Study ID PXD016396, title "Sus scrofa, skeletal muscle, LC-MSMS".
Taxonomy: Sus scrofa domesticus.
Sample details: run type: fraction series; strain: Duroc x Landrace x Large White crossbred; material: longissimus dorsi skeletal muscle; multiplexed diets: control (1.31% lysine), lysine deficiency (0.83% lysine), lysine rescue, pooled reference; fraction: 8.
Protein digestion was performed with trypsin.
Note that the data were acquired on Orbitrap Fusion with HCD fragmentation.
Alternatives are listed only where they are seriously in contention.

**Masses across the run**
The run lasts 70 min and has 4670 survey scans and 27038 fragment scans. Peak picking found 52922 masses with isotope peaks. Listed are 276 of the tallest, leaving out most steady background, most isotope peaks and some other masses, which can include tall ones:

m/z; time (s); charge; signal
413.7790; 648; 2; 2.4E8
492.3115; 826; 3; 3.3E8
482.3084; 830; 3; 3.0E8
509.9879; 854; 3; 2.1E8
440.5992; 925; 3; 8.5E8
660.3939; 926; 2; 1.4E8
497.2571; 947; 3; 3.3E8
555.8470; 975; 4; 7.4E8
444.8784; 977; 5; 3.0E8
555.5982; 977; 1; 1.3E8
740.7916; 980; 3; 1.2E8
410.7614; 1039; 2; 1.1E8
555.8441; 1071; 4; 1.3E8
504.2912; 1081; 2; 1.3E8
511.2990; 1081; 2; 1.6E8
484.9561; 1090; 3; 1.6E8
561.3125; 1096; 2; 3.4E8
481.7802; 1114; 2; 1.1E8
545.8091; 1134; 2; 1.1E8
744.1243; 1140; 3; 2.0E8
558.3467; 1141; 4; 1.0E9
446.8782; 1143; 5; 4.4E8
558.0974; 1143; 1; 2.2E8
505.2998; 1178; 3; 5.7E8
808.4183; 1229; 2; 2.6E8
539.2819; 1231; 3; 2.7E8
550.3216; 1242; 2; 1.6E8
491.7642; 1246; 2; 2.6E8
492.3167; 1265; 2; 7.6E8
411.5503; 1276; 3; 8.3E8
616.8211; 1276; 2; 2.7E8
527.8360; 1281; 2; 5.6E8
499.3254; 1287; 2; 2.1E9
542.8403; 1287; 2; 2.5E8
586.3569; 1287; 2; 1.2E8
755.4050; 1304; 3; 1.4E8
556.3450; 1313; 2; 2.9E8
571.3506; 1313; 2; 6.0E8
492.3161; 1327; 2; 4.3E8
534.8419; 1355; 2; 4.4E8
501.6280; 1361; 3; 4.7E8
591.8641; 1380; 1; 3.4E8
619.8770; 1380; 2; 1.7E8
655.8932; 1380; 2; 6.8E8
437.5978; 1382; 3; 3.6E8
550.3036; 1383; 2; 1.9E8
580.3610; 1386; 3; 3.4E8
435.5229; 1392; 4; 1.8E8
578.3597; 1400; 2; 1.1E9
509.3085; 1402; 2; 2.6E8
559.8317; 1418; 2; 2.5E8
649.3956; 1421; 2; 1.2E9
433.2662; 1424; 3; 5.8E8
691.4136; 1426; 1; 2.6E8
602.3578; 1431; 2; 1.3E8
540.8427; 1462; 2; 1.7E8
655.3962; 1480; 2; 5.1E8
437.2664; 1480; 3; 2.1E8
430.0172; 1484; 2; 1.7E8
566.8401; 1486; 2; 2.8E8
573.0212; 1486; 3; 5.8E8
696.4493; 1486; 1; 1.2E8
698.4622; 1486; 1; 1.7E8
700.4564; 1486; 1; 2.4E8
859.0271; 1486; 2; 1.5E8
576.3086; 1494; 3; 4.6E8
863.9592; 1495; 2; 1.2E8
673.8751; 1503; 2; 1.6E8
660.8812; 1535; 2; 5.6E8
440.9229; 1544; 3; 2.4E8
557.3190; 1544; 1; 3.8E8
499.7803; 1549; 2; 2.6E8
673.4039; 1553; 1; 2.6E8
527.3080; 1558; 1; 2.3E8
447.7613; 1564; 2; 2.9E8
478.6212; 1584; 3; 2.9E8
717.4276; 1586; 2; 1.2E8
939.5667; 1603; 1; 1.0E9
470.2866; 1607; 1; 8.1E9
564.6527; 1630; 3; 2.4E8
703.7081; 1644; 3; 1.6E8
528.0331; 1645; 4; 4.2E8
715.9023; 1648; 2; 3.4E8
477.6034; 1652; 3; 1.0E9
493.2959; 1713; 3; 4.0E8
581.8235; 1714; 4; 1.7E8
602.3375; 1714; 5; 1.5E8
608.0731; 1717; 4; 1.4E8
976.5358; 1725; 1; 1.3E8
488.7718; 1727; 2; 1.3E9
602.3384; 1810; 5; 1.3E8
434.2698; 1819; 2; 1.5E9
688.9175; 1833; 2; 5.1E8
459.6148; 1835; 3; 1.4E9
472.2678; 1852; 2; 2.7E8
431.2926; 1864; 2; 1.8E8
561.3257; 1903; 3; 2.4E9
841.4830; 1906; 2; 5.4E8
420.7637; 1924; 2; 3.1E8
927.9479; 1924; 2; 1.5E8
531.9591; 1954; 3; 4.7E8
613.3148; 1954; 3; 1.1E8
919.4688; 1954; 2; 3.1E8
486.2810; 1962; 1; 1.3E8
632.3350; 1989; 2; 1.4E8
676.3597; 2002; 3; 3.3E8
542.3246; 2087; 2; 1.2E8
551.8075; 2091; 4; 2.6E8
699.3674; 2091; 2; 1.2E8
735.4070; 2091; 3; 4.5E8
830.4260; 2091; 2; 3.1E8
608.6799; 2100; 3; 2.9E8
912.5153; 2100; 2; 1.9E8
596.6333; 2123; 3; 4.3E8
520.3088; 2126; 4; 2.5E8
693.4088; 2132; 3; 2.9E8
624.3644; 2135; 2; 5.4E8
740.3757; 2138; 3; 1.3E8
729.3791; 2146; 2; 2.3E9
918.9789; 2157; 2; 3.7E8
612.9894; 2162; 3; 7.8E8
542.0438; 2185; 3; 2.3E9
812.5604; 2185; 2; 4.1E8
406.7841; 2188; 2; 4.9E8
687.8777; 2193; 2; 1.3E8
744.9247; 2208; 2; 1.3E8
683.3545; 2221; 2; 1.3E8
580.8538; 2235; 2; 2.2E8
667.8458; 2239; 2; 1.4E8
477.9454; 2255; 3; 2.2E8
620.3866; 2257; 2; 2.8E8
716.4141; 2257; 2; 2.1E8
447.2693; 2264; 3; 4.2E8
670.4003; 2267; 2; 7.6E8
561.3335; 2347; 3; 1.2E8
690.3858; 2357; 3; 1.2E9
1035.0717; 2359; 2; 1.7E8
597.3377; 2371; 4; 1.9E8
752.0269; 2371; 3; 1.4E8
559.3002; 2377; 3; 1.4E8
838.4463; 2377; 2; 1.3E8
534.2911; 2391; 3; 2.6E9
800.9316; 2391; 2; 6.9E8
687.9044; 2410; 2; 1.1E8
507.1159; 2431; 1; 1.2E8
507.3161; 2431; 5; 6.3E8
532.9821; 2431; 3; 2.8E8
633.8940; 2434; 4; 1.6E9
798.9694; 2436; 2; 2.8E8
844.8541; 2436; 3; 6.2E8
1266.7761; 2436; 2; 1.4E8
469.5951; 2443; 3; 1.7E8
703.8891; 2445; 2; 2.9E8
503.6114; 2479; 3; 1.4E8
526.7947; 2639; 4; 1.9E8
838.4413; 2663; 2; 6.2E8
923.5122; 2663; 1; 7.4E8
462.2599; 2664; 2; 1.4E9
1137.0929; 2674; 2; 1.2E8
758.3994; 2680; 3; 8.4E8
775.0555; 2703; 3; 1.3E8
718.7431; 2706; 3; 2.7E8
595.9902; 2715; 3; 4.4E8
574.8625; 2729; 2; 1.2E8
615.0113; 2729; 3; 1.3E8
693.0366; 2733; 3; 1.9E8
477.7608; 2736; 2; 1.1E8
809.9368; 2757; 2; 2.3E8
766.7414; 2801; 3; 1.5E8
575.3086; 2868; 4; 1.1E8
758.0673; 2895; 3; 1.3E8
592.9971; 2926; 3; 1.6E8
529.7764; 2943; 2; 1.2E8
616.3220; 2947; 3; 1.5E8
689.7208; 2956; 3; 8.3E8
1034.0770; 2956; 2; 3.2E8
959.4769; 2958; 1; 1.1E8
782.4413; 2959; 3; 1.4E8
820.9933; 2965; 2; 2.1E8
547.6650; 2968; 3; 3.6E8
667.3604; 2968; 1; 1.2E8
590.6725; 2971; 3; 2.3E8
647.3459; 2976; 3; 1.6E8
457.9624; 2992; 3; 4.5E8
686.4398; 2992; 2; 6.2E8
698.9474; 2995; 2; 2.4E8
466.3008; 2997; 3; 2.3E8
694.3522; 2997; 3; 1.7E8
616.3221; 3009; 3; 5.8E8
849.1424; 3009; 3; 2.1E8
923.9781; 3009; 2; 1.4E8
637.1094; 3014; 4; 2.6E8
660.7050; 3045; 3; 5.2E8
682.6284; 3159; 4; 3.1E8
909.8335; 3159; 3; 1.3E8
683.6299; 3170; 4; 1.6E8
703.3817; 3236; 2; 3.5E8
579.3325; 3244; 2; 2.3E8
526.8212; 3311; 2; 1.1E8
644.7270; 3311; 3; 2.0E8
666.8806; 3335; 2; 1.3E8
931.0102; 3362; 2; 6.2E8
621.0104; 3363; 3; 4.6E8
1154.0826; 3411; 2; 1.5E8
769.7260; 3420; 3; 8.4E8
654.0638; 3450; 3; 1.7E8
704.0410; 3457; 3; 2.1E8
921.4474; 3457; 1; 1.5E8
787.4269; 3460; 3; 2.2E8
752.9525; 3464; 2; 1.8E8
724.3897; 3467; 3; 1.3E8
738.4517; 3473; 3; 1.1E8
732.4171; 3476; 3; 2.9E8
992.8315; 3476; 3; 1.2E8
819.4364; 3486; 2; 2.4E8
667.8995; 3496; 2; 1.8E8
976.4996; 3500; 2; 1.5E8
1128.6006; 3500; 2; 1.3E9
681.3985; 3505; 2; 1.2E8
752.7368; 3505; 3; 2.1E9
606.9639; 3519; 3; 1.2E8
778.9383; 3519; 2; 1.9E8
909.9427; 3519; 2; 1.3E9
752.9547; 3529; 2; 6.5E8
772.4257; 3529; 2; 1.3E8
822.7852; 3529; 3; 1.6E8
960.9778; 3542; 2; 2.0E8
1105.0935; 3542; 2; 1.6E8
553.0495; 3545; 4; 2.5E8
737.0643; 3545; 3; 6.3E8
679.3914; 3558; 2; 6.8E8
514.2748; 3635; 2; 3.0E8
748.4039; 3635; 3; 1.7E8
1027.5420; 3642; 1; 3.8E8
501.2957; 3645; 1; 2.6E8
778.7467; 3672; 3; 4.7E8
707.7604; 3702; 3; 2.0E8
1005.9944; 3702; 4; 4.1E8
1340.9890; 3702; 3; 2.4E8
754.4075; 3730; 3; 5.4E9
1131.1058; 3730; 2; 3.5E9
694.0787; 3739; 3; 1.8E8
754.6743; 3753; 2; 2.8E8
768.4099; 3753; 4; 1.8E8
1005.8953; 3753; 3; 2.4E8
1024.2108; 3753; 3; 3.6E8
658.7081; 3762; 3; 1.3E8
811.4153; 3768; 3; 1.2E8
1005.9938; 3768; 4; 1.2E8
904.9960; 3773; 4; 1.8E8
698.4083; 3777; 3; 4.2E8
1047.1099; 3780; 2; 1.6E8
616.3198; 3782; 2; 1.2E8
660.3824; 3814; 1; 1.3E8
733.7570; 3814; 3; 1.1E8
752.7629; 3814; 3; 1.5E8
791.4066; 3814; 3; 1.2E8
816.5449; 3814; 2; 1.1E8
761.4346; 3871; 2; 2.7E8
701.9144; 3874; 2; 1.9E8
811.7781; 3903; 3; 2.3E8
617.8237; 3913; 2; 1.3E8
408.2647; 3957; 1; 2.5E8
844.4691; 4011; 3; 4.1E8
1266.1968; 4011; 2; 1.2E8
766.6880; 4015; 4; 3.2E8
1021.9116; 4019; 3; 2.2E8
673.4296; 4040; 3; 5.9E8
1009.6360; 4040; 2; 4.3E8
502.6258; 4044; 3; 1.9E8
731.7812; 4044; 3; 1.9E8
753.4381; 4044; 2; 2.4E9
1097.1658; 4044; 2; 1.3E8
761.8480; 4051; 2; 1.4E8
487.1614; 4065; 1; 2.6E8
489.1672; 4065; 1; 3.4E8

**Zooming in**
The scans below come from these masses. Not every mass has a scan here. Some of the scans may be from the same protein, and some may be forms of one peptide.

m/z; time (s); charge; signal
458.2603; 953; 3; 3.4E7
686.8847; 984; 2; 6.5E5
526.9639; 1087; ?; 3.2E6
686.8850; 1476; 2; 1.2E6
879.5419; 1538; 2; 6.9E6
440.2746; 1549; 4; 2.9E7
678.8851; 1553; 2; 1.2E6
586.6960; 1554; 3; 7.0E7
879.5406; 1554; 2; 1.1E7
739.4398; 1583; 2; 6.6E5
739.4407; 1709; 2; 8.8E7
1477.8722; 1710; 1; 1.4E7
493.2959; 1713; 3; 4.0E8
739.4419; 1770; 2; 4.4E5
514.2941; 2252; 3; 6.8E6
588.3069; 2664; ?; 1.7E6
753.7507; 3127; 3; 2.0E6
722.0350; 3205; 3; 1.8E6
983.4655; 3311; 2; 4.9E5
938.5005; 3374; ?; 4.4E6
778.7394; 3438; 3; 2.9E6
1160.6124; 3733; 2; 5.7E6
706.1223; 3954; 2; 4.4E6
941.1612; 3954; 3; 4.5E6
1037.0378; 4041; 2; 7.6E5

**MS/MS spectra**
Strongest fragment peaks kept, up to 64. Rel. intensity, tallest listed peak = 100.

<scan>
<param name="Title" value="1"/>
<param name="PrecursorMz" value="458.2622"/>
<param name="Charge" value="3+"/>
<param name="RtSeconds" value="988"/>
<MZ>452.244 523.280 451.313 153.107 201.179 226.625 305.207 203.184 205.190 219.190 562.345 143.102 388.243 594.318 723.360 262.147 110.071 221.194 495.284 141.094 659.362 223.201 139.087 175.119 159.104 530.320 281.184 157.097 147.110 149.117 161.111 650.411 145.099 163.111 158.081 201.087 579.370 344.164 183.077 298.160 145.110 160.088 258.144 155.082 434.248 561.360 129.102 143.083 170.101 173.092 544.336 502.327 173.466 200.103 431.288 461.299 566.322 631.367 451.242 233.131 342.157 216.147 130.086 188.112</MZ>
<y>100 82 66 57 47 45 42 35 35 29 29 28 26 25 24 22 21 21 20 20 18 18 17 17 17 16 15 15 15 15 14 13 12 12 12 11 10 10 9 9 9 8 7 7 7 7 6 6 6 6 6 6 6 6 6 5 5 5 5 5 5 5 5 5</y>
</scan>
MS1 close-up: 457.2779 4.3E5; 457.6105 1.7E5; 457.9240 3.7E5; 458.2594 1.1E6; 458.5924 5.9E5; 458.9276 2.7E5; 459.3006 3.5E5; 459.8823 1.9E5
Fragment annotation:
| m/z | ion |
|---|---|
| 451.313 | y1 |
| 579.370 | y2 |
| 650.411 | y3 |
| 452.244 | b1 |
| 523.280 | b2 |
| 594.318 | b3 |
| 723.360 | b4 |
| 561.360 | y2-H2O |
| 562.345 | y2-NH3 |
| 530.320 | b3-CH4SO |
| 659.362 | b4-CH4SO |
| 495.284 | a2 |
| 566.322 | a3 |
| 305.207 | whole tag |
Call: [+304.2054]-M[+15.9949]AAEAQK[+304.2054], probability 0.99
From: Myosin-7 (MYH7, P79293)

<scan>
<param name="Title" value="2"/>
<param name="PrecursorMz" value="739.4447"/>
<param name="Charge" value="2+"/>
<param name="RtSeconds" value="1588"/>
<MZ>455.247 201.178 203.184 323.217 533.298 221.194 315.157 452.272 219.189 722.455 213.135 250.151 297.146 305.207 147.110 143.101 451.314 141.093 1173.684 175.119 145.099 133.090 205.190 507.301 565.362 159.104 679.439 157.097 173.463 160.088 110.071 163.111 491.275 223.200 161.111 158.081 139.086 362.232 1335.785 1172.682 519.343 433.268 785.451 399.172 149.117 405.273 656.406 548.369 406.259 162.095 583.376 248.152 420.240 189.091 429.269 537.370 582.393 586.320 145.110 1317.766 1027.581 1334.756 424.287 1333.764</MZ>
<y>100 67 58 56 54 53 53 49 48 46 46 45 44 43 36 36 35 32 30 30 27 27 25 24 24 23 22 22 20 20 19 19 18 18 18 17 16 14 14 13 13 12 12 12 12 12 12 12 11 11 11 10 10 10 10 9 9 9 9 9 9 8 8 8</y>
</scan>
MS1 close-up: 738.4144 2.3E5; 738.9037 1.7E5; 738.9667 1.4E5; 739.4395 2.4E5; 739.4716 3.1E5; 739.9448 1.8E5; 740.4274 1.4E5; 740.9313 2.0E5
Fragment annotation:
| m/z | ion |
|---|---|
| 451.314 | y1 |
| 406.259 | b1 |
| 519.343 | b2 |
| 656.406 | b3 |
| 785.451 | b4 |
| 1027.581 | b6 |
| 110.071 | imm(H) |
Call: [+304.2054]-TIHELEK[+304.2054], probability 0.50
From: Myosin-7 (MYH7, P79293), if the peptide is right

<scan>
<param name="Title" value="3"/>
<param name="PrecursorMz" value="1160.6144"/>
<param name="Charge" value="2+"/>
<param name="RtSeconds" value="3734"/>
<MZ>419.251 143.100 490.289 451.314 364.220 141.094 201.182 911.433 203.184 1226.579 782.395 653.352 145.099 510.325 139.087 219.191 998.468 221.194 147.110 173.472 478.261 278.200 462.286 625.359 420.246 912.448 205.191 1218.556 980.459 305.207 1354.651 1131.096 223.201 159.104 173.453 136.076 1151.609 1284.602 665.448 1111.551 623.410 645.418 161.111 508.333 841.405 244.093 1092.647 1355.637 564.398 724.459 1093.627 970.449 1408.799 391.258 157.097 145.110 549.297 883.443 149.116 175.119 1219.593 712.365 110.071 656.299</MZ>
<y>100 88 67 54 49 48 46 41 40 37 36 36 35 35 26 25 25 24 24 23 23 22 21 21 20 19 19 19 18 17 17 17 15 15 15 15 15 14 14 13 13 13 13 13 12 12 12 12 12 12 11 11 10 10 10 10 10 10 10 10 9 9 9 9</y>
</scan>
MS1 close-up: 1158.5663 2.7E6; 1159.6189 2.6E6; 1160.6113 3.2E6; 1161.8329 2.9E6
Fragment annotation:
| m/z | ion |
|---|---|
| 451.314 | y1 |
| 419.251 | b1 |
| 490.289 | b2 |
| 653.352 | b3 |
| 782.395 | b4 |
| 911.433 | b5 |
| 998.468 | b6 |
| 1111.551 | b7 |
| 980.459 | b6-H2O |
| 391.258 | a1 |
| 625.359 | a3 |
| 883.443 | a5 |
| 110.071 | imm(H) |
| 136.076 | imm(Y) |
Call: [+304.2054]-NAYEESLEHLETFK[+304.2054] as its M+2 isotope, probability 0.99
From: Myosin-7 (MYH7, P79293)

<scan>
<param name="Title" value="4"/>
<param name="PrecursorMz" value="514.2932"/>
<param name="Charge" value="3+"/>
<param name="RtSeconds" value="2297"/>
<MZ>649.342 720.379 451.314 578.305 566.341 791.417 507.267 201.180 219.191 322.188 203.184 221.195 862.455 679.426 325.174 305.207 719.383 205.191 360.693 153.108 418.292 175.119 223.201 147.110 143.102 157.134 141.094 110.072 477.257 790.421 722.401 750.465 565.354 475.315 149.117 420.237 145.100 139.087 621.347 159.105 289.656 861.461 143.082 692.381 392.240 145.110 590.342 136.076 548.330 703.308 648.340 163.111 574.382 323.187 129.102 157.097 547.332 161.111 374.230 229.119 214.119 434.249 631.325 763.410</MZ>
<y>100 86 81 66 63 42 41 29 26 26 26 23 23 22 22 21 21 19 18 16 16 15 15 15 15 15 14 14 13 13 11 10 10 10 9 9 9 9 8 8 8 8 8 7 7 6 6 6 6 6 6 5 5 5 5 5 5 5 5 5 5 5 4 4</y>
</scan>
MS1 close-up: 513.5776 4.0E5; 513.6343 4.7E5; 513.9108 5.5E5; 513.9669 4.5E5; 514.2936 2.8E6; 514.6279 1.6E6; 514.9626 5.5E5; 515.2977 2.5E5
Fragment annotation:
| m/z | ion |
|---|---|
| 451.314 | y1 |
| 566.341 | y2 |
| 679.426 | y3 |
| 750.465 | y4 |
| 392.240 | b1 |
| 507.267 | b2 |
| 578.305 | b3 |
| 649.342 | b4 |
| 720.379 | b5 |
| 791.417 | b6 |
| 862.455 | b7 |
| 548.330 | y2-H2O |
| 631.325 | b4-H2O |
| 621.347 | a4 |
| 692.381 | a5 |
| 143.082 | int AA |
| 214.119 | int AAA |
| 229.119 | int LD |
Call: [+304.2054]-SN[+0.9840]AAAAALDK[+304.2054], probability 0.99
From: Myosin-7 (MYH7, P79293)

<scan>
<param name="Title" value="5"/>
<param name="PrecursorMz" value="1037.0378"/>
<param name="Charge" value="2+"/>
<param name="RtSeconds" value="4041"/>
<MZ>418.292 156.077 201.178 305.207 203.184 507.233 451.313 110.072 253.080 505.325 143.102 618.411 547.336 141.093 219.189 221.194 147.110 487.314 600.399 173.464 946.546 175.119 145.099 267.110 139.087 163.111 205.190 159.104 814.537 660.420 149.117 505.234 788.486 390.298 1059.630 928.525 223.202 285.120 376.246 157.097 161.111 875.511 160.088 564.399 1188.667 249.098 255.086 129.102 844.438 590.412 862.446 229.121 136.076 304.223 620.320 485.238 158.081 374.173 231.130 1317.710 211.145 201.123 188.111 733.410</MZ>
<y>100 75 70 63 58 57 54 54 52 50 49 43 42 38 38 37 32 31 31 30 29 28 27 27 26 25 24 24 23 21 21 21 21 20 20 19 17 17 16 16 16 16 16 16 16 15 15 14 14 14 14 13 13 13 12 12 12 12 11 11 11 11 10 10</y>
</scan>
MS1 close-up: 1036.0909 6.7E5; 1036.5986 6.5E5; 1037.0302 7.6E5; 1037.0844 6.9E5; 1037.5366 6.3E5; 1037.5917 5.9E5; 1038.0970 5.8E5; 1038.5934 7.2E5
Fragment annotation:
| m/z | ion |
|---|---|
| 156.077 | y1 |
| 285.120 | y2 |
| 485.238 | y4 |
| 418.292 | b1 |
| 547.336 | b2 |
| 660.420 | b3 |
| 788.486 | b4 |
| 875.511 | b5 |
| 946.546 | b6 |
| 1059.630 | b7 |
| 1188.667 | b8 |
| 1317.710 | b9 |
| 267.110 | y2-H2O |
| 928.525 | b6-H2O |
| 390.298 | a1 |
| 110.072 | imm(H) |
Call: [+304.2054]-LELQSALEEAEASLEH, probability 0.99
From: Myosin-7 (MYH7, P79293)

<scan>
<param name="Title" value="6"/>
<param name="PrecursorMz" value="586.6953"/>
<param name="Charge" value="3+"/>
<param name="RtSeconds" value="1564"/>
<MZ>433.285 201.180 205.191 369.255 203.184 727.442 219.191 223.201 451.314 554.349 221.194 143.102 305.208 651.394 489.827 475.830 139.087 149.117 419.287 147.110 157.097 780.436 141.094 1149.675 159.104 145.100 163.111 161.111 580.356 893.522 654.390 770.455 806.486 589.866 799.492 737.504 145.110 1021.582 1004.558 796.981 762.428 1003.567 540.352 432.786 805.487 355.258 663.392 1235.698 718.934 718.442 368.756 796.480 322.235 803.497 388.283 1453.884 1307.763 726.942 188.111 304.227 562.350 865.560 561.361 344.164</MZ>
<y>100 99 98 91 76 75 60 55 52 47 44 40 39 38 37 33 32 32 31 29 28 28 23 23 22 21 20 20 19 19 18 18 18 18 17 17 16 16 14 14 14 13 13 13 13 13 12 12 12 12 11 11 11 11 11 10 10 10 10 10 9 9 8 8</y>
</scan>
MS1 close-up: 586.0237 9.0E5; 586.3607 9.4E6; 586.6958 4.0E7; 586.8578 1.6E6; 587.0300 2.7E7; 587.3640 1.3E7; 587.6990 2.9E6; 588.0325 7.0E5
Fragment annotation:
| m/z | ion |
|---|---|
| 451.314 | y1 |
| 580.356 | y2 |
| 651.394 | y3 |
| 780.436 | y4 |
| 893.522 | y5 |
| 1021.582 | y6 |
| 737.504 | b1 |
| 369.255 | b1++ |
| 865.560 | b2 |
| 433.285 | b2++ |
| 489.827 | b3++ |
| 554.349 | b4++ |
| 589.866 | b5++ |
| 1307.763 | b6 |
| 654.390 | b6++ |
| 562.350 | y2-H2O |
| 762.428 | y4-H2O |
| 1003.567 | y6-H2O |
| 1004.558 | y6-NH3 |
| 305.208 | whole tag |
Call: [+304.2054]-K[+304.2054]QLEAEK[+304.2054], probability 0.99
From: Myosin-7 (MYH7, P79293)

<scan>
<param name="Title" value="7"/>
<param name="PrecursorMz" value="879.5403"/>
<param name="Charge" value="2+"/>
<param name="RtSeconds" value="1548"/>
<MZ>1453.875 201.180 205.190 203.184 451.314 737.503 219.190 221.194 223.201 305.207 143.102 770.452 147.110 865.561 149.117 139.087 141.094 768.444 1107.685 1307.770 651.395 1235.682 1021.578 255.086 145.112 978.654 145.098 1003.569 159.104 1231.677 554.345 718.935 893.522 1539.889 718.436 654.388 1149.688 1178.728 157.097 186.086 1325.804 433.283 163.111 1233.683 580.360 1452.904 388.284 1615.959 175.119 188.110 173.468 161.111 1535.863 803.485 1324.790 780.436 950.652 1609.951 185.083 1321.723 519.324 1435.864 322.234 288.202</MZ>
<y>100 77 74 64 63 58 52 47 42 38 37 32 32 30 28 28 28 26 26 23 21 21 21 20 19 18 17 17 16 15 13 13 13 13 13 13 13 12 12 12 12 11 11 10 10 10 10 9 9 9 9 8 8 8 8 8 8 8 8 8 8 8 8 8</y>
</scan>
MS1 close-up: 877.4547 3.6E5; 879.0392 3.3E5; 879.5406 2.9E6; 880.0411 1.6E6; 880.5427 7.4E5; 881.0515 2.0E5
Same neutral mass as scan 6, in a different charge state and at about the same time. Recurring here: that scan's b6, b6++, y1, y2, y3, y4, y5 and y6.
Fragment annotation:
| m/z | ion |
|---|---|
| 451.314 | y1 |
| 580.360 | y2 |
| 651.395 | y3 |
| 780.436 | y4 |
| 893.522 | y5 |
| 1021.578 | y6 |
| 737.503 | b1 |
| 865.561 | b2 |
| 978.654 | b3 |
| 1107.685 | b4 |
| 554.345 | b4++ |
| 1178.728 | b5 |
| 1307.770 | b6 |
| 654.388 | b6++ |
| 1003.569 | y6-H2O |
| 950.652 | a3 |
Call: [+304.2054]-K[+304.2054]QLEAEK[+304.2054], probability 0.99
From: Myosin-7 (MYH7, P79293)

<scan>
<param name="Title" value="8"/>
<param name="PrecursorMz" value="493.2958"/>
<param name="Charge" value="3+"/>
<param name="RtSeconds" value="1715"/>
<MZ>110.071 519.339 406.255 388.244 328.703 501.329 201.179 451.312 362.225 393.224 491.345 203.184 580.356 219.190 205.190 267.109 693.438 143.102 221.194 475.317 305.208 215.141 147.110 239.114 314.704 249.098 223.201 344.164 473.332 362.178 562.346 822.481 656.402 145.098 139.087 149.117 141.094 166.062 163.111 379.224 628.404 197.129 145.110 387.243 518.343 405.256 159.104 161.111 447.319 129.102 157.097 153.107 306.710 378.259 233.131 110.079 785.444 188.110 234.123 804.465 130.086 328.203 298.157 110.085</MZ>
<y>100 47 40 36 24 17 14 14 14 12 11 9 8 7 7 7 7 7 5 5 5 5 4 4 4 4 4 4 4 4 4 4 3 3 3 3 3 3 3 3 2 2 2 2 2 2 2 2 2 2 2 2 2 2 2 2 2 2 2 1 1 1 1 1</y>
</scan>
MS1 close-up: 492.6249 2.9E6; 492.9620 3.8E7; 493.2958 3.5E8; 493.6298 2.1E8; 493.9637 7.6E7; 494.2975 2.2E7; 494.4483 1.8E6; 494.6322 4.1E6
Fragment annotation:
| m/z | ion |
|---|---|
| 451.312 | y1 |
| 580.356 | y2 |
| 693.438 | y3 |
| 822.481 | y4 |
| 406.255 | b1 |
| 519.339 | b2 |
| 656.402 | b3 |
| 328.703 | b3++ |
| 785.444 | b4 |
| 393.224 | b4++ |
| 562.346 | y2-H2O |
| 804.465 | y4-H2O |
| 501.329 | b2-H2O |
| 378.259 | a1 |
| 491.345 | a2 |
| 628.404 | a3 |
| 239.114 | int HE-CO |
| 249.098 | int HE-H2O |
| 267.109 | int HE |
| 110.071 | imm(H) |
| 305.208 | whole tag |
Call: [+304.2054]-TIHELEK[+304.2054], probability 0.98
From: Myosin-7 (MYH7, P79293)

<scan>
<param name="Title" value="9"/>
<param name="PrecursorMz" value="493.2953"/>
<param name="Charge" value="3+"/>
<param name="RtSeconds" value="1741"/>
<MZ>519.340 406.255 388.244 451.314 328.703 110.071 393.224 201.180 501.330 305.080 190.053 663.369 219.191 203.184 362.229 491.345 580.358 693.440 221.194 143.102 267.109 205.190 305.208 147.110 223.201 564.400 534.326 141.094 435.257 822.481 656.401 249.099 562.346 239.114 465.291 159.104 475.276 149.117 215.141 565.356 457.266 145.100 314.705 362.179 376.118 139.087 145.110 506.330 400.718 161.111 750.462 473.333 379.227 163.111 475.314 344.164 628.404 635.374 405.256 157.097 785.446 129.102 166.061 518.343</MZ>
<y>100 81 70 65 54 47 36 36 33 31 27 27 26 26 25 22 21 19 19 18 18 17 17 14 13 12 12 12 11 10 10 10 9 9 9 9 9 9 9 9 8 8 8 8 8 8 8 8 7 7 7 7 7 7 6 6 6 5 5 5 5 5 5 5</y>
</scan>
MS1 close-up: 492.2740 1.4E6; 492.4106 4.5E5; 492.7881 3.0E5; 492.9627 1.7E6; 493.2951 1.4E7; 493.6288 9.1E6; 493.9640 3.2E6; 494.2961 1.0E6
The same precursor as scan 8 and at about the same time. Shared peaks include scan 8's b3, b3++, b4, b4++, y1, y2, y3 and y4.
Fragment annotation:
| m/z | ion |
|---|---|
| 451.314 | y1 |
| 580.358 | y2 |
| 693.440 | y3 |
| 822.481 | y4 |
| 406.255 | b1 |
| 519.340 | b2 |
| 656.401 | b3 |
| 328.703 | b3++ |
| 785.446 | b4 |
| 393.224 | b4++ |
| 562.346 | y2-H2O |
| 501.330 | b2-H2O |
| 491.345 | a2 |
| 628.404 | a3 |
| 239.114 | int HE-CO |
| 249.099 | int HE-H2O |
| 267.109 | int HE |
| 110.071 | imm(H) |
Call: [+304.2054]-TIHELEK[+304.2054], probability 0.99
From: Myosin-7 (MYH7, P79293)

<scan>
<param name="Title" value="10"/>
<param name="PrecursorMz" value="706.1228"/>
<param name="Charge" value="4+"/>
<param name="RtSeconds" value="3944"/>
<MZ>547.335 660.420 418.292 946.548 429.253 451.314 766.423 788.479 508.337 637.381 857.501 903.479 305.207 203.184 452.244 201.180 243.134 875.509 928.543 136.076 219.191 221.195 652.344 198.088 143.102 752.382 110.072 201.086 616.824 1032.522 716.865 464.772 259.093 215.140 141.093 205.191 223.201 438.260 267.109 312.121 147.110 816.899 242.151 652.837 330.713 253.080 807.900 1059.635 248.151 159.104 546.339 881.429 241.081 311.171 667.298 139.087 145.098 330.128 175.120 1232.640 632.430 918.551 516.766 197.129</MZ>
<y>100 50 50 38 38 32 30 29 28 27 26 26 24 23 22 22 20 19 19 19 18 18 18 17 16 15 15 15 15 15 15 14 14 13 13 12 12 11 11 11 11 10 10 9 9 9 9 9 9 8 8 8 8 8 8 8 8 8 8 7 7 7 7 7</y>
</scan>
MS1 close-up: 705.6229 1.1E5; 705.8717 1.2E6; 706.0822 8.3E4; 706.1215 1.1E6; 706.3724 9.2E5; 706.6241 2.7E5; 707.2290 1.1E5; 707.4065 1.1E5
Fragment annotation:
| m/z | ion |
|---|---|
| 451.314 | y1 |
| 508.337 | y2 |
| 637.381 | y3 |
| 766.423 | y4 |
| 903.479 | y5 |
| 452.244 | y5++ |
| 1032.522 | y6 |
| 516.766 | y6++ |
| 1232.640 | y8 |
| 616.824 | y8++ |
| 652.344 | y9++ |
| 716.865 | y10++ |
| 752.382 | y11++ |
| 816.899 | y12++ |
| 881.429 | y13++ |
| 418.292 | b1 |
| 547.335 | b2 |
| 660.420 | b3 |
| 788.479 | b4 |
| 875.509 | b5 |
| 946.548 | b6 |
| 1059.635 | b7 |
| 807.900 | y12-H2O++ |
| 857.501 | b5-H2O |
| 928.543 | b6-H2O |
| 632.430 | a3 |
| 918.551 | a6 |
| 201.086 | int EA |
| 215.140 | int EL-CO |
| 241.081 | int EE-H2O |
| 242.151 | int LQ |
| 243.134 | int EL |
| 259.093 | int EE |
| 267.109 | int EH |
| 312.121 | int EEA-H2O |
| 330.128 | int EEA |
| 110.072 | imm(H) |
Call: [+304.2054]-LELQSALEEAEASLEHEEGK[+304.2054] as its M+1 isotope, probability 0.99
From: Myosin-7 (MYH7, P79293)

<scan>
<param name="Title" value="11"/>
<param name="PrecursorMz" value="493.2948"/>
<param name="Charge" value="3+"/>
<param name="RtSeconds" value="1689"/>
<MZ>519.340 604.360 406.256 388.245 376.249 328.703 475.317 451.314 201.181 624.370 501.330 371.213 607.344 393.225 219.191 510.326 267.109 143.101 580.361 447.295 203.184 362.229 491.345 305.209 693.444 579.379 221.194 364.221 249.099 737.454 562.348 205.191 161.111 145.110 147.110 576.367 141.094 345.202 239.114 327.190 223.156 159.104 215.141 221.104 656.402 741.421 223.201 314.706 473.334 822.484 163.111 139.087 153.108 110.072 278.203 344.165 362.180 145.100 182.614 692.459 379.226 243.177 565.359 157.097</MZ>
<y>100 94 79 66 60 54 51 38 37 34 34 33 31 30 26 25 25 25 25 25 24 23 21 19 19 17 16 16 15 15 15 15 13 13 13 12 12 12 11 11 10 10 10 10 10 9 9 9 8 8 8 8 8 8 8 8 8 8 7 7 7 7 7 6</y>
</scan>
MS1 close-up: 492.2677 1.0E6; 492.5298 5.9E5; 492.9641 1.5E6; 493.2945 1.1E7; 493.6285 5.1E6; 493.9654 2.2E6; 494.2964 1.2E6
The same precursor as scan 9. Shared peaks include that scan's b2, b3, b3++, b4++, y1, y2, y3 and y4.
Fragment annotation:
| m/z | ion |
|---|---|
| 451.314 | y1 |
| 580.361 | y2 |
| 693.444 | y3 |
| 822.484 | y4 |
| 406.256 | b1 |
| 519.340 | b2 |
| 656.402 | b3 |
| 328.703 | b3++ |
| 393.225 | b4++ |
| 562.348 | y2-H2O |
| 501.330 | b2-H2O |
| 491.345 | a2 |
| 110.072 | imm(H) |
| 305.209 | whole tag |
Call: [+304.2054]-TIHELEK[+304.2054], probability 0.99
From: Myosin-7 (MYH7, P79293)

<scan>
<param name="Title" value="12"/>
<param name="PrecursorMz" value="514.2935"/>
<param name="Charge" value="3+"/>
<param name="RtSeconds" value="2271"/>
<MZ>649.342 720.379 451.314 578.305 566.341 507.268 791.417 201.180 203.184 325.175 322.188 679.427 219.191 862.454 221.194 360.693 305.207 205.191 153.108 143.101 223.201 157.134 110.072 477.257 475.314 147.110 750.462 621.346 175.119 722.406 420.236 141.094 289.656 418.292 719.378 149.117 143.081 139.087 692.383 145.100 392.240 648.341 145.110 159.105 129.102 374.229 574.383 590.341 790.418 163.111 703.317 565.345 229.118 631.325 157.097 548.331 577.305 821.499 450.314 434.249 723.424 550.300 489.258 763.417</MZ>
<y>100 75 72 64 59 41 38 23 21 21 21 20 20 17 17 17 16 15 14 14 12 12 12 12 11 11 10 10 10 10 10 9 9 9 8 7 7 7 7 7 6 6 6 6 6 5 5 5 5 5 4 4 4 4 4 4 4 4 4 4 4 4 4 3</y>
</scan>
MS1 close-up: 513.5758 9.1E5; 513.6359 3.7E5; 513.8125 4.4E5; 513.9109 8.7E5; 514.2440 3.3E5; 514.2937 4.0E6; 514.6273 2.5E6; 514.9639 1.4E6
The same precursor as scan 4 and at about the same time. Shared peaks include that scan's b4, b5, b6, b7, y1, y2, y3 and y4.
Fragment annotation:
| m/z | ion |
|---|---|
| 451.314 | y1 |
| 566.341 | y2 |
| 679.427 | y3 |
| 750.462 | y4 |
| 821.499 | y5 |
| 392.240 | b1 |
| 507.268 | b2 |
| 578.305 | b3 |
| 649.342 | b4 |
| 720.379 | b5 |
| 791.417 | b6 |
| 862.454 | b7 |
| 548.331 | y2-H2O |
| 489.258 | b2-H2O |
| 631.325 | b4-H2O |
| 621.346 | a4 |
| 692.383 | a5 |
| 763.417 | a6 |
| 143.081 | int AA |
| 229.118 | int LD |
Call: [+304.2054]-SN[+0.9840]AAAAALDK[+304.2054], probability 0.99
From: Myosin-7 (MYH7, P79293)

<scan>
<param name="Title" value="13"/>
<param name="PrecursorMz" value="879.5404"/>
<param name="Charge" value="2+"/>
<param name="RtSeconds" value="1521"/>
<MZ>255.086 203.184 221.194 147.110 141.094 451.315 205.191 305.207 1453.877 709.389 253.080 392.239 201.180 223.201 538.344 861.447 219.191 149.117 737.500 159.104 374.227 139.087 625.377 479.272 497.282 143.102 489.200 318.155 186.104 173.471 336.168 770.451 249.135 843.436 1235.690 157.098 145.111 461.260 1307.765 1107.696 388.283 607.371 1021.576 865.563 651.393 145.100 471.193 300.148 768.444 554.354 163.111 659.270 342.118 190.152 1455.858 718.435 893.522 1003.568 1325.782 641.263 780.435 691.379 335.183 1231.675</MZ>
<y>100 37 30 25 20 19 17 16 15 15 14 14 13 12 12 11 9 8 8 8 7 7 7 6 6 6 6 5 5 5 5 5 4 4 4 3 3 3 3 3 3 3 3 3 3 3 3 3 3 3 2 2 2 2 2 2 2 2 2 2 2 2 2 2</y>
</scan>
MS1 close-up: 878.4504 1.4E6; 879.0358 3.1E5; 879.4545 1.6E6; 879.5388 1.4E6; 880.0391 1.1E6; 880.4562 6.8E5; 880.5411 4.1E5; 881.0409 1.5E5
Same precursor as scan 7 and at about the same time. Shared peaks include that scan's b4, b4++, b6, y1, y3, y4, y5 and y6.
Fragment annotation:
| m/z | ion |
|---|---|
| 451.315 | y1 |
| 651.393 | y3 |
| 780.435 | y4 |
| 893.522 | y5 |
| 1021.576 | y6 |
| 737.500 | b1 |
| 865.563 | b2 |
| 1107.696 | b4 |
| 554.354 | b4++ |
| 1307.765 | b6 |
| 1003.568 | y6-H2O |
Call: [+304.2054]-K[+304.2054]QLEAEK[+304.2054], probability 0.90
From: Myosin-7 (MYH7, P79293)

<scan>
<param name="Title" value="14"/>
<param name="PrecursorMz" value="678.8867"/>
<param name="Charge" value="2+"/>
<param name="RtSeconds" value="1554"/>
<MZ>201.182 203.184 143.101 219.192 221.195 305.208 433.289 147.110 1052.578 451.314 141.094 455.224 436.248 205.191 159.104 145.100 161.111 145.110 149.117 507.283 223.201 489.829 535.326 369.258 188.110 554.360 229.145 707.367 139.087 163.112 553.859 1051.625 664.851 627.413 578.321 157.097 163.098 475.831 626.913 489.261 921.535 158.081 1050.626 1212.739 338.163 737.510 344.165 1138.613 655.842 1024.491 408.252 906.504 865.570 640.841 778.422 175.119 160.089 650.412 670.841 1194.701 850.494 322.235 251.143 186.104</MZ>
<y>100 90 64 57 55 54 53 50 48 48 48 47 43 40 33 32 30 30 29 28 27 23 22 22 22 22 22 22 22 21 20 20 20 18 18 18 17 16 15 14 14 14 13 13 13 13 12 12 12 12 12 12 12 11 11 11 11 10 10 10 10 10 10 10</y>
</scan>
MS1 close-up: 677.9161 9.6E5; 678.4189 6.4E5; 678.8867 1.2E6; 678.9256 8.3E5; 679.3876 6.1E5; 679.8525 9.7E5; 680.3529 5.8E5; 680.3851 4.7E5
Relative to scan 1, this peptide measures about 16.01 Da lighter. The peaks in common include that scan's y1 and y3. Shifted by that mass: that scan's b1 to 436.248, b2 to 507.283, b3 to 578.321, b4 to 707.367.
Fragment annotation:
| m/z | ion |
|---|---|
| 451.314 | y1 |
| 650.412 | y3 |
| 850.494 | y5 |
| 921.535 | y6 |
| 436.248 | b1 |
| 507.283 | b2 |
| 578.321 | b3 |
| 707.367 | b4 |
| 778.422 | b5 |
| 408.252 | a1 |
Call: [+304.2054]-MAAEAQK[+304.2054], probability 0.90
From: Myosin-7 (MYH7, P79293)

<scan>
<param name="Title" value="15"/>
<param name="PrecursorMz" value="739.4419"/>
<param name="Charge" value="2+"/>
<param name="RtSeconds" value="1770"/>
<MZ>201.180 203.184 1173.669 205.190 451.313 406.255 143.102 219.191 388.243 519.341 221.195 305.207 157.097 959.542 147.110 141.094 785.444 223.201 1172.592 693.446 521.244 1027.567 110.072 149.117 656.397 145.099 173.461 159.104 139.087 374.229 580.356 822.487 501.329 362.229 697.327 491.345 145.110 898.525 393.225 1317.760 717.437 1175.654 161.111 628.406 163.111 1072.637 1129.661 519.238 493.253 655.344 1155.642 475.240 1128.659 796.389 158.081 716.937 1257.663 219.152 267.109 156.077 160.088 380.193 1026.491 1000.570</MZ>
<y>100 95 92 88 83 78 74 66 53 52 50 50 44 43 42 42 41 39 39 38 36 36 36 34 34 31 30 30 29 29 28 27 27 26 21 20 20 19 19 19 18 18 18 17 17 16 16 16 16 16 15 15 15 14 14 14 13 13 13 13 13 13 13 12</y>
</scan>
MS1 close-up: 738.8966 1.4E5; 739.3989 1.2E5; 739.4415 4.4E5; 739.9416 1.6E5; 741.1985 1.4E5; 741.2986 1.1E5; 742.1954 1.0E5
Same neutral mass as scan 8, at another charge. Recurring here: scan 8's b2, b3, b4, b4++, y1, y2, y3 and y4.
Fragment annotation:
| m/z | ion |
|---|---|
| 451.313 | y1 |
| 580.356 | y2 |
| 693.446 | y3 |
| 822.487 | y4 |
| 959.542 | y5 |
| 1072.637 | y6 |
| 406.255 | b1 |
| 519.341 | b2 |
| 656.397 | b3 |
| 785.444 | b4 |
| 393.225 | b4++ |
| 898.525 | b5 |
| 1027.567 | b6 |
| 501.329 | b2-H2O |
| 491.345 | a2 |
| 628.406 | a3 |
| 380.193 | int IHE |
| 110.072 | imm(H) |
Call: [+304.2054]-TIHELEK[+304.2054], probability 0.98
From: Myosin-7 (MYH7, P79293)

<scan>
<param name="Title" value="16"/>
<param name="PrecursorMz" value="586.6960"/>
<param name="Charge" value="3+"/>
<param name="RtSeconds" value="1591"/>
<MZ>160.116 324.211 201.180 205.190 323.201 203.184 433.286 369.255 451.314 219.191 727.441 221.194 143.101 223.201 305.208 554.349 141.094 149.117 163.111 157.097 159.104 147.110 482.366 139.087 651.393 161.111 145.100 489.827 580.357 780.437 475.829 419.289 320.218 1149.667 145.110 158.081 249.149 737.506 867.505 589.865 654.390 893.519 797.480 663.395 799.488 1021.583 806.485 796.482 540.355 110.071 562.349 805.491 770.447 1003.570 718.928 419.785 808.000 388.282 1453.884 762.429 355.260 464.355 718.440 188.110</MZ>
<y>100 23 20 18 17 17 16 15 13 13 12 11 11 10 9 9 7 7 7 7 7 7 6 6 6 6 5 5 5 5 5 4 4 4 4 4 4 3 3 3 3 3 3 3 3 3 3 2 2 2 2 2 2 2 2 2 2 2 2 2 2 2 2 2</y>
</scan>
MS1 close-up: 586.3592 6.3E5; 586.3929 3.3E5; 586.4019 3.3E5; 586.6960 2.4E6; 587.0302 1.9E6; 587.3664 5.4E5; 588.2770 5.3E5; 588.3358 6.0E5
The same neutral mass as scan 13, at another charge. Recurring here: scan 13's b1, b4++, y1, y3, y4, y5 and y6.
Fragment annotation:
| m/z | ion |
|---|---|
| 451.314 | y1 |
| 580.357 | y2 |
| 651.393 | y3 |
| 780.437 | y4 |
| 893.519 | y5 |
| 1021.583 | y6 |
| 737.506 | b1 |
| 369.255 | b1++ |
| 433.286 | b2++ |
| 489.827 | b3++ |
| 554.349 | b4++ |
| 589.865 | b5++ |
| 654.390 | b6++ |
| 562.349 | y2-H2O |
| 762.429 | y4-H2O |
| 1003.570 | y6-H2O |
| 305.208 | whole tag |
Call: [+304.2054]-K[+304.2054]QLEAEK[+304.2054], probability 0.99
From: Myosin-7 (MYH7, P79293)

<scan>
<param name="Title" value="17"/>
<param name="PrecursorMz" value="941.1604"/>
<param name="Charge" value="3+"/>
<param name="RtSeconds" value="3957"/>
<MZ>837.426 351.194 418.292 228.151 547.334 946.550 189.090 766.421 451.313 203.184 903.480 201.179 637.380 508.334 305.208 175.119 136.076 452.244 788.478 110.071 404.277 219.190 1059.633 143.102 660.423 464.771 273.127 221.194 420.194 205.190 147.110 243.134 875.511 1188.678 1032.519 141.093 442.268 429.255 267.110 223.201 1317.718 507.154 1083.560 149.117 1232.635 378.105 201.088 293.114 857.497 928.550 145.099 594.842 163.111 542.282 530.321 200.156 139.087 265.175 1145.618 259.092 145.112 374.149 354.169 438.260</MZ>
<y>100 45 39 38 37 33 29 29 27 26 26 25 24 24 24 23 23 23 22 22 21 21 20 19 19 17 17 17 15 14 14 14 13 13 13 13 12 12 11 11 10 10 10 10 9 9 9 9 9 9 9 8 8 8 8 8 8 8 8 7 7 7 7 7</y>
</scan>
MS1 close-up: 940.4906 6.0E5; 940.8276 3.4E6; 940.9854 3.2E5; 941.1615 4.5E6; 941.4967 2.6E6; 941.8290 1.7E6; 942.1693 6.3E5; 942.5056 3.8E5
Fragment annotation:
| m/z | ion |
|---|---|
| 451.313 | y1 |
| 508.334 | y2 |
| 637.380 | y3 |
| 766.421 | y4 |
| 903.480 | y5 |
| 452.244 | y5++ |
| 1032.519 | y6 |
| 1145.618 | y7 |
| 1232.635 | y8 |
| 418.292 | b1 |
| 547.334 | b2 |
| 660.423 | b3 |
| 788.478 | b4 |
| 875.511 | b5 |
| 946.550 | b6 |
| 1059.633 | b7 |
| 1188.678 | b8 |
| 1317.718 | b9 |
| 857.497 | b5-H2O |
| 928.550 | b6-H2O |
| 1083.560 | b17-H2O++ |
| 110.071 | imm(H) |
Call: [+304.2054]-LELQSALEEAEASLEHEEGK[+304.2054] as its M+1 isotope, probability 0.99
From: Myosin-7 (MYH7, P79293)

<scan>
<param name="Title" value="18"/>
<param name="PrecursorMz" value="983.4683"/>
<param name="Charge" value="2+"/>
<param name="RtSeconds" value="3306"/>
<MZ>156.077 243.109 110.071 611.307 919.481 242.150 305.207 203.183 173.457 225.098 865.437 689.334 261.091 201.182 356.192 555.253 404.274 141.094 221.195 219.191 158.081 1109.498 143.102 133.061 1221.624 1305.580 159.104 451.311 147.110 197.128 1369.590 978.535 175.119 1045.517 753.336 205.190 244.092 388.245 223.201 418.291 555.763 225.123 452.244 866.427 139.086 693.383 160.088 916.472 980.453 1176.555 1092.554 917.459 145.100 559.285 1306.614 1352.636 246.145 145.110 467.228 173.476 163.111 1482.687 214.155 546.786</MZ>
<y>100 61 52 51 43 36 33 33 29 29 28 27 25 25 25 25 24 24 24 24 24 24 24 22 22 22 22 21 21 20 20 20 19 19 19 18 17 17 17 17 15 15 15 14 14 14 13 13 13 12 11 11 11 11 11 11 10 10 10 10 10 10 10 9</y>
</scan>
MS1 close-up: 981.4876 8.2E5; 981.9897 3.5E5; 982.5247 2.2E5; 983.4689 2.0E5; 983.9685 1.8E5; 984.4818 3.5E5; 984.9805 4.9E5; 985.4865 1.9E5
Fragment annotation:
| m/z | ion |
|---|---|
| 156.077 | y1 |
| 243.109 | y2 |
| 356.192 | y3 |
| 452.244 | b1 |
| 753.336 | b4 |
| 866.427 | b5 |
| 980.453 | b6 |
| 1109.498 | b7 |
| 1369.590 | b9 |
| 1482.687 | b10 |
| 225.098 | y2-H2O |
| 467.228 | y4-NH3 |
| 916.472 | b6-CH4SO |
| 1176.555 | b8-CH4SO |
| 110.071 | imm(H) |
Call: [+304.2054]-M[+15.9949]EGDLNEMEIQLSH, probability 0.90
From: Myosin-7 (MYH7, P79293)

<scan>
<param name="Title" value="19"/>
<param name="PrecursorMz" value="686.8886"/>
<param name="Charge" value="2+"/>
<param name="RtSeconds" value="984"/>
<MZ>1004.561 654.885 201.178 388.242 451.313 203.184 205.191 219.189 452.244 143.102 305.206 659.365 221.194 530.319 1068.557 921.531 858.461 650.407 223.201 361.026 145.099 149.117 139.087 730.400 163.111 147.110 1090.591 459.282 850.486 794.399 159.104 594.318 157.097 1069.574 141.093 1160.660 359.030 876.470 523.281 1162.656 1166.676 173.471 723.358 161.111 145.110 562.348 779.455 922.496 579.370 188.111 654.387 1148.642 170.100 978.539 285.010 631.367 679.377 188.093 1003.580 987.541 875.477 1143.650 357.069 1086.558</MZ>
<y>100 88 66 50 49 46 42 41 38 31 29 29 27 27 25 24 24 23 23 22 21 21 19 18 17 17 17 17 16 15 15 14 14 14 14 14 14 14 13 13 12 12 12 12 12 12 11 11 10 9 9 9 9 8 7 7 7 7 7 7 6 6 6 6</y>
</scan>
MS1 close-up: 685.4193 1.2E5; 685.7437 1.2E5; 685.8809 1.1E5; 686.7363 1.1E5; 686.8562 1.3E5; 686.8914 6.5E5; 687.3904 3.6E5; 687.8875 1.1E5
Same neutral mass as scan 1, at another charge and at about the same time. Recurring here: that scan's b1, b2, b3, b4, y1, y2 and y3.
Fragment annotation:
| m/z | ion |
|---|---|
| 451.313 | y1 |
| 579.370 | y2 |
| 650.407 | y3 |
| 779.455 | y4 |
| 850.486 | y5 |
| 921.531 | y6 |
| 452.244 | b1 |
| 523.281 | b2 |
| 594.318 | b3 |
| 723.358 | b4 |
| 794.399 | b5 |
| 562.348 | y2-NH3 |
| 459.282 | b2-CH4SO |
| 530.319 | b3-CH4SO |
| 659.365 | b4-CH4SO |
| 730.400 | b5-CH4SO |
| 858.461 | b6-CH4SO |
| 654.885 | parent-CH4SO++ |
Call: [+304.2054]-M[+15.9949]AAEAQK[+304.2054], probability 0.99
From: Myosin-7 (MYH7, P79293)

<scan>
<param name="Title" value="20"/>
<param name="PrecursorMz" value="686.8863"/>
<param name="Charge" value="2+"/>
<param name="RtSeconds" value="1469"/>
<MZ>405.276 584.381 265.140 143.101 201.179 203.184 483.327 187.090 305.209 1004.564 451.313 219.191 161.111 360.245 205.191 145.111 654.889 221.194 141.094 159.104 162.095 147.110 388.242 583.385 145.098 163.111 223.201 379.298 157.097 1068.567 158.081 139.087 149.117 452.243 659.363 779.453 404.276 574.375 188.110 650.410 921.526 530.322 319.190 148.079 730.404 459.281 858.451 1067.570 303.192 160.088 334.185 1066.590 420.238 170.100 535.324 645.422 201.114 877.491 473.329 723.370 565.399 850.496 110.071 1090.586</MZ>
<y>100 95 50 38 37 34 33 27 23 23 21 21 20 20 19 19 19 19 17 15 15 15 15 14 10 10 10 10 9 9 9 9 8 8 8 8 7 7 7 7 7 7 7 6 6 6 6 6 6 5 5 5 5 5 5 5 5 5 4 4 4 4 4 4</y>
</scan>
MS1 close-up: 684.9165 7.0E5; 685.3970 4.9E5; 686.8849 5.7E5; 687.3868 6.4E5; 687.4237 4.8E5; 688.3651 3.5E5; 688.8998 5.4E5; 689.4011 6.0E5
The same precursor as scan 19, but 8 min later. Recurring here: scan 19's b1, b4, y1, y3, y4, y5 and y6.
Fragment annotation:
| m/z | ion |
|---|---|
| 451.313 | y1 |
| 650.410 | y3 |
| 779.453 | y4 |
| 850.496 | y5 |
| 921.526 | y6 |
| 452.243 | b1 |
| 723.370 | b4 |
| 459.281 | b2-CH4SO |
| 530.322 | b3-CH4SO |
| 659.363 | b4-CH4SO |
| 730.404 | b5-CH4SO |
| 654.889 | parent-CH4SO++ |
| 305.209 | whole tag |
Call: [+304.2054]-M[+15.9949]AAEAQK[+304.2054], probability 0.90
From: Myosin-7 (MYH7, P79293)

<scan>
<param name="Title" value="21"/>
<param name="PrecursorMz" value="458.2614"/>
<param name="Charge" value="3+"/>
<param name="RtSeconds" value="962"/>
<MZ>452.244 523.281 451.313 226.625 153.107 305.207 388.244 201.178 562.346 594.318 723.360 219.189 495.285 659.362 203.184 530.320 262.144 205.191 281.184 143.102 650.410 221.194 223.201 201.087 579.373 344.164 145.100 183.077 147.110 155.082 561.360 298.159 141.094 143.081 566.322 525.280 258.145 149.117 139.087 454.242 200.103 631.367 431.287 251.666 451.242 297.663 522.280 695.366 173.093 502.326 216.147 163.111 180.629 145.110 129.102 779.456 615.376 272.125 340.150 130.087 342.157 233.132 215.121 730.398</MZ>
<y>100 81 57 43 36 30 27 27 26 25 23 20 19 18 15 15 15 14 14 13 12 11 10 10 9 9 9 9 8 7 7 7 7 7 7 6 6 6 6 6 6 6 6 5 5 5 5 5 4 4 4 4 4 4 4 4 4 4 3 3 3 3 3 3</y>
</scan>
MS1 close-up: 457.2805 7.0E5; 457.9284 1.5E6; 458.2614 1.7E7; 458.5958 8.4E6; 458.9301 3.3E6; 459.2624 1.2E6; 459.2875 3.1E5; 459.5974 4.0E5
Same neutral mass as scan 19, in a different charge state and at about the same time. Recurring here: scan 19's b1, b2, b3, b4, y1, y2, y3 and y4.
Fragment annotation:
| m/z | ion |
|---|---|
| 451.313 | y1 |
| 579.373 | y2 |
| 650.410 | y3 |
| 779.456 | y4 |
| 452.244 | b1 |
| 523.281 | b2 |
| 594.318 | b3 |
| 723.360 | b4 |
| 561.360 | y2-H2O |
| 562.346 | y2-NH3 |
| 530.320 | b3-CH4SO |
| 659.362 | b4-CH4SO |
| 730.398 | b5-CH4SO |
| 495.285 | a2 |
| 566.322 | a3 |
| 695.366 | a4 |
| 143.081 | int AA |
| 173.093 | int AE-CO |
| 183.077 | int AE-H2O |
| 200.103 | int AQ |
| 201.087 | int AE |
Call: [+304.2054]-M[+15.9949]AAEAQK[+304.2054], probability 0.99
From: Myosin-7 (MYH7, P79293)

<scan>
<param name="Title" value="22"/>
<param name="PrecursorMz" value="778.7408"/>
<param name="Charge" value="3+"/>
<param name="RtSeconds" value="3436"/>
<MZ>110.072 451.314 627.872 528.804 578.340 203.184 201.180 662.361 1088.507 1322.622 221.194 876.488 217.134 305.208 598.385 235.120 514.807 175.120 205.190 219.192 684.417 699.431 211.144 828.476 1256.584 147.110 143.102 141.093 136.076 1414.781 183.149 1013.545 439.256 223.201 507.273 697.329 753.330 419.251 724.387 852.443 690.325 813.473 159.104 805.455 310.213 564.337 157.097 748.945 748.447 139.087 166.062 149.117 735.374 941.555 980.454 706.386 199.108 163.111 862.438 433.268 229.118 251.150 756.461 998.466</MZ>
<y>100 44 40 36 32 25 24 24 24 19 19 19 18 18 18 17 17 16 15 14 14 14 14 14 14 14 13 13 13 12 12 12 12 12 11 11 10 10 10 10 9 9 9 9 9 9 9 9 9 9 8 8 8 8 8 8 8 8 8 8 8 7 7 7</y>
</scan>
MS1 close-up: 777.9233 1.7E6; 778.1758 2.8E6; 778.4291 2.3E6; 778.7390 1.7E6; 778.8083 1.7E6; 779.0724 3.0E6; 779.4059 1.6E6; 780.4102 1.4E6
Fragment annotation:
| m/z | ion |
|---|---|
| 451.314 | y1 |
| 598.385 | y2 |
| 699.431 | y3 |
| 828.476 | y4 |
| 941.555 | y5 |
| 419.251 | b1 |
| 998.466 | b6 |
| 697.329 | b9++ |
| 980.454 | b6-H2O |
| 110.072 | imm(H) |
| 136.076 | imm(Y) |
Call: [+304.2054]-NAYEESLEH[+15.9949]LETFK[+304.2054], probability 0.50
From: Myosin-7 (MYH7, P79293), if the peptide is right

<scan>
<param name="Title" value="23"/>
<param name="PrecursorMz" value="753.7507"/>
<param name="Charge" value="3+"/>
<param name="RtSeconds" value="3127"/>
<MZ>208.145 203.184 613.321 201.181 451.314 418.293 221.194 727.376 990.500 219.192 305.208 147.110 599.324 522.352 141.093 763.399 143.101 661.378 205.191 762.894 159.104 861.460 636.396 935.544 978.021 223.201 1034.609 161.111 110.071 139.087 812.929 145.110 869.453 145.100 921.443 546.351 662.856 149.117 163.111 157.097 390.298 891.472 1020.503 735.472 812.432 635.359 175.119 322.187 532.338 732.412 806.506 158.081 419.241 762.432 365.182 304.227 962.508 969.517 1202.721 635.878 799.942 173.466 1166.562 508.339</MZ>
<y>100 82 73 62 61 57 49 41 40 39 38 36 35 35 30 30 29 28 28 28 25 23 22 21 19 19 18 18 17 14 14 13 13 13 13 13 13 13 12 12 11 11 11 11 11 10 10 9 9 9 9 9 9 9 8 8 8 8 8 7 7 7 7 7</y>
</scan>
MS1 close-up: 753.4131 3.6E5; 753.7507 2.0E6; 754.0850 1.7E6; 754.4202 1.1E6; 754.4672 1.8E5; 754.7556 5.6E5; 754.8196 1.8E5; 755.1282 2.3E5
Fragment annotation:
| m/z | ion |
|---|---|
| 451.314 | y1 |
| 522.352 | y2 |
| 636.396 | y3 |
| 735.472 | y4 |
| 806.506 | y5 |
| 935.544 | y6 |
| 1034.609 | y7 |
| 613.321 | b11++ |
| 662.856 | b12++ |
| 727.376 | b13++ |
| 762.894 | b14++ |
| 812.432 | b15++ |
| 869.453 | b16++ |
| 763.399 | b14++ 13C |
| 812.929 | b15++ 13C |
Call: LAQRLQDAEEAVEAVNAK[+304.2054], probability 0.60
From: Myosin-7 (MYH7, P79293), if the peptide is right

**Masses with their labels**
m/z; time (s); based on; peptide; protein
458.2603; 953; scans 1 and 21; [+304.2054]-M[+15.9949]AAEAQK[+304.2054]; MYH7
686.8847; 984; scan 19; [+304.2054]-M[+15.9949]AAEAQK[+304.2054]; MYH7
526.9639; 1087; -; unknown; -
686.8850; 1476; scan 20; [+304.2054]-M[+15.9949]AAEAQK[+304.2054]; MYH7
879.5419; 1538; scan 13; [+304.2054]-K[+304.2054]QLEAEK[+304.2054]; MYH7
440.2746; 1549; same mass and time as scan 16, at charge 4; [+304.2054]-K[+304.2054]QLEAEK[+304.2054]; MYH7
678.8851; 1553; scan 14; [+304.2054]-MAAEAQK[+304.2054]; MYH7
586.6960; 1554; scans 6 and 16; [+304.2054]-K[+304.2054]QLEAEK[+304.2054]; MYH7
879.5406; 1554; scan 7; [+304.2054]-K[+304.2054]QLEAEK[+304.2054]; MYH7
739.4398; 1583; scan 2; [+304.2054]-TIHELEK[+304.2054] (uncertain); MYH7, if the peptide is right
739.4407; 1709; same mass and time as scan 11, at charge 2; [+304.2054]-TIHELEK[+304.2054]; MYH7
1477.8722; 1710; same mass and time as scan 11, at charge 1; [+304.2054]-TIHELEK[+304.2054]; MYH7
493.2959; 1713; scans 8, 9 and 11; [+304.2054]-TIHELEK[+304.2054]; MYH7
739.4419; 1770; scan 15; [+304.2054]-TIHELEK[+304.2054]; MYH7
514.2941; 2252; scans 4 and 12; [+304.2054]-SN[+0.9840]AAAAALDK[+304.2054]; MYH7
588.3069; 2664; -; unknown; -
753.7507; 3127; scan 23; LAQRLQDAEEAVEAVNAK[+304.2054] (uncertain); MYH7, if the peptide is right
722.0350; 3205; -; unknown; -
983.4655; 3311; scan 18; [+304.2054]-M[+15.9949]EGDLNEMEIQLSH; MYH7
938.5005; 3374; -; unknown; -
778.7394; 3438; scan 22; [+304.2054]-NAYEESLEH[+15.9949]LETFK[+304.2054] (uncertain); MYH7, if the peptide is right
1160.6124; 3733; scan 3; [+304.2054]-NAYEESLEHLETFK[+304.2054] as its M+2 isotope; MYH7
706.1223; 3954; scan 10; [+304.2054]-LELQSALEEAEASLEHEEGK[+304.2054] as its M+1 isotope; MYH7
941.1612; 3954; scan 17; [+304.2054]-LELQSALEEAEASLEHEEGK[+304.2054] as its M+1 isotope; MYH7
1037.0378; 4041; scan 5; [+304.2054]-LELQSALEEAEASLEH; MYH7

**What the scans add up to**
- Scans 1, 3, 4, 5, 6, 7, 8, 9, 10, 11, 12, 13, 14, 15, 16, 17, 18, 19, 20 and 21: 8 peptides of Myosin-7 (MYH7, P79293). These scans cover residues 1435-1444, 1486-1499, 1522-1528, 1531-1557, 1618-1631 and 1635-1641 of its 1935 residues. Scans 2, 22 and 23 may belong here too.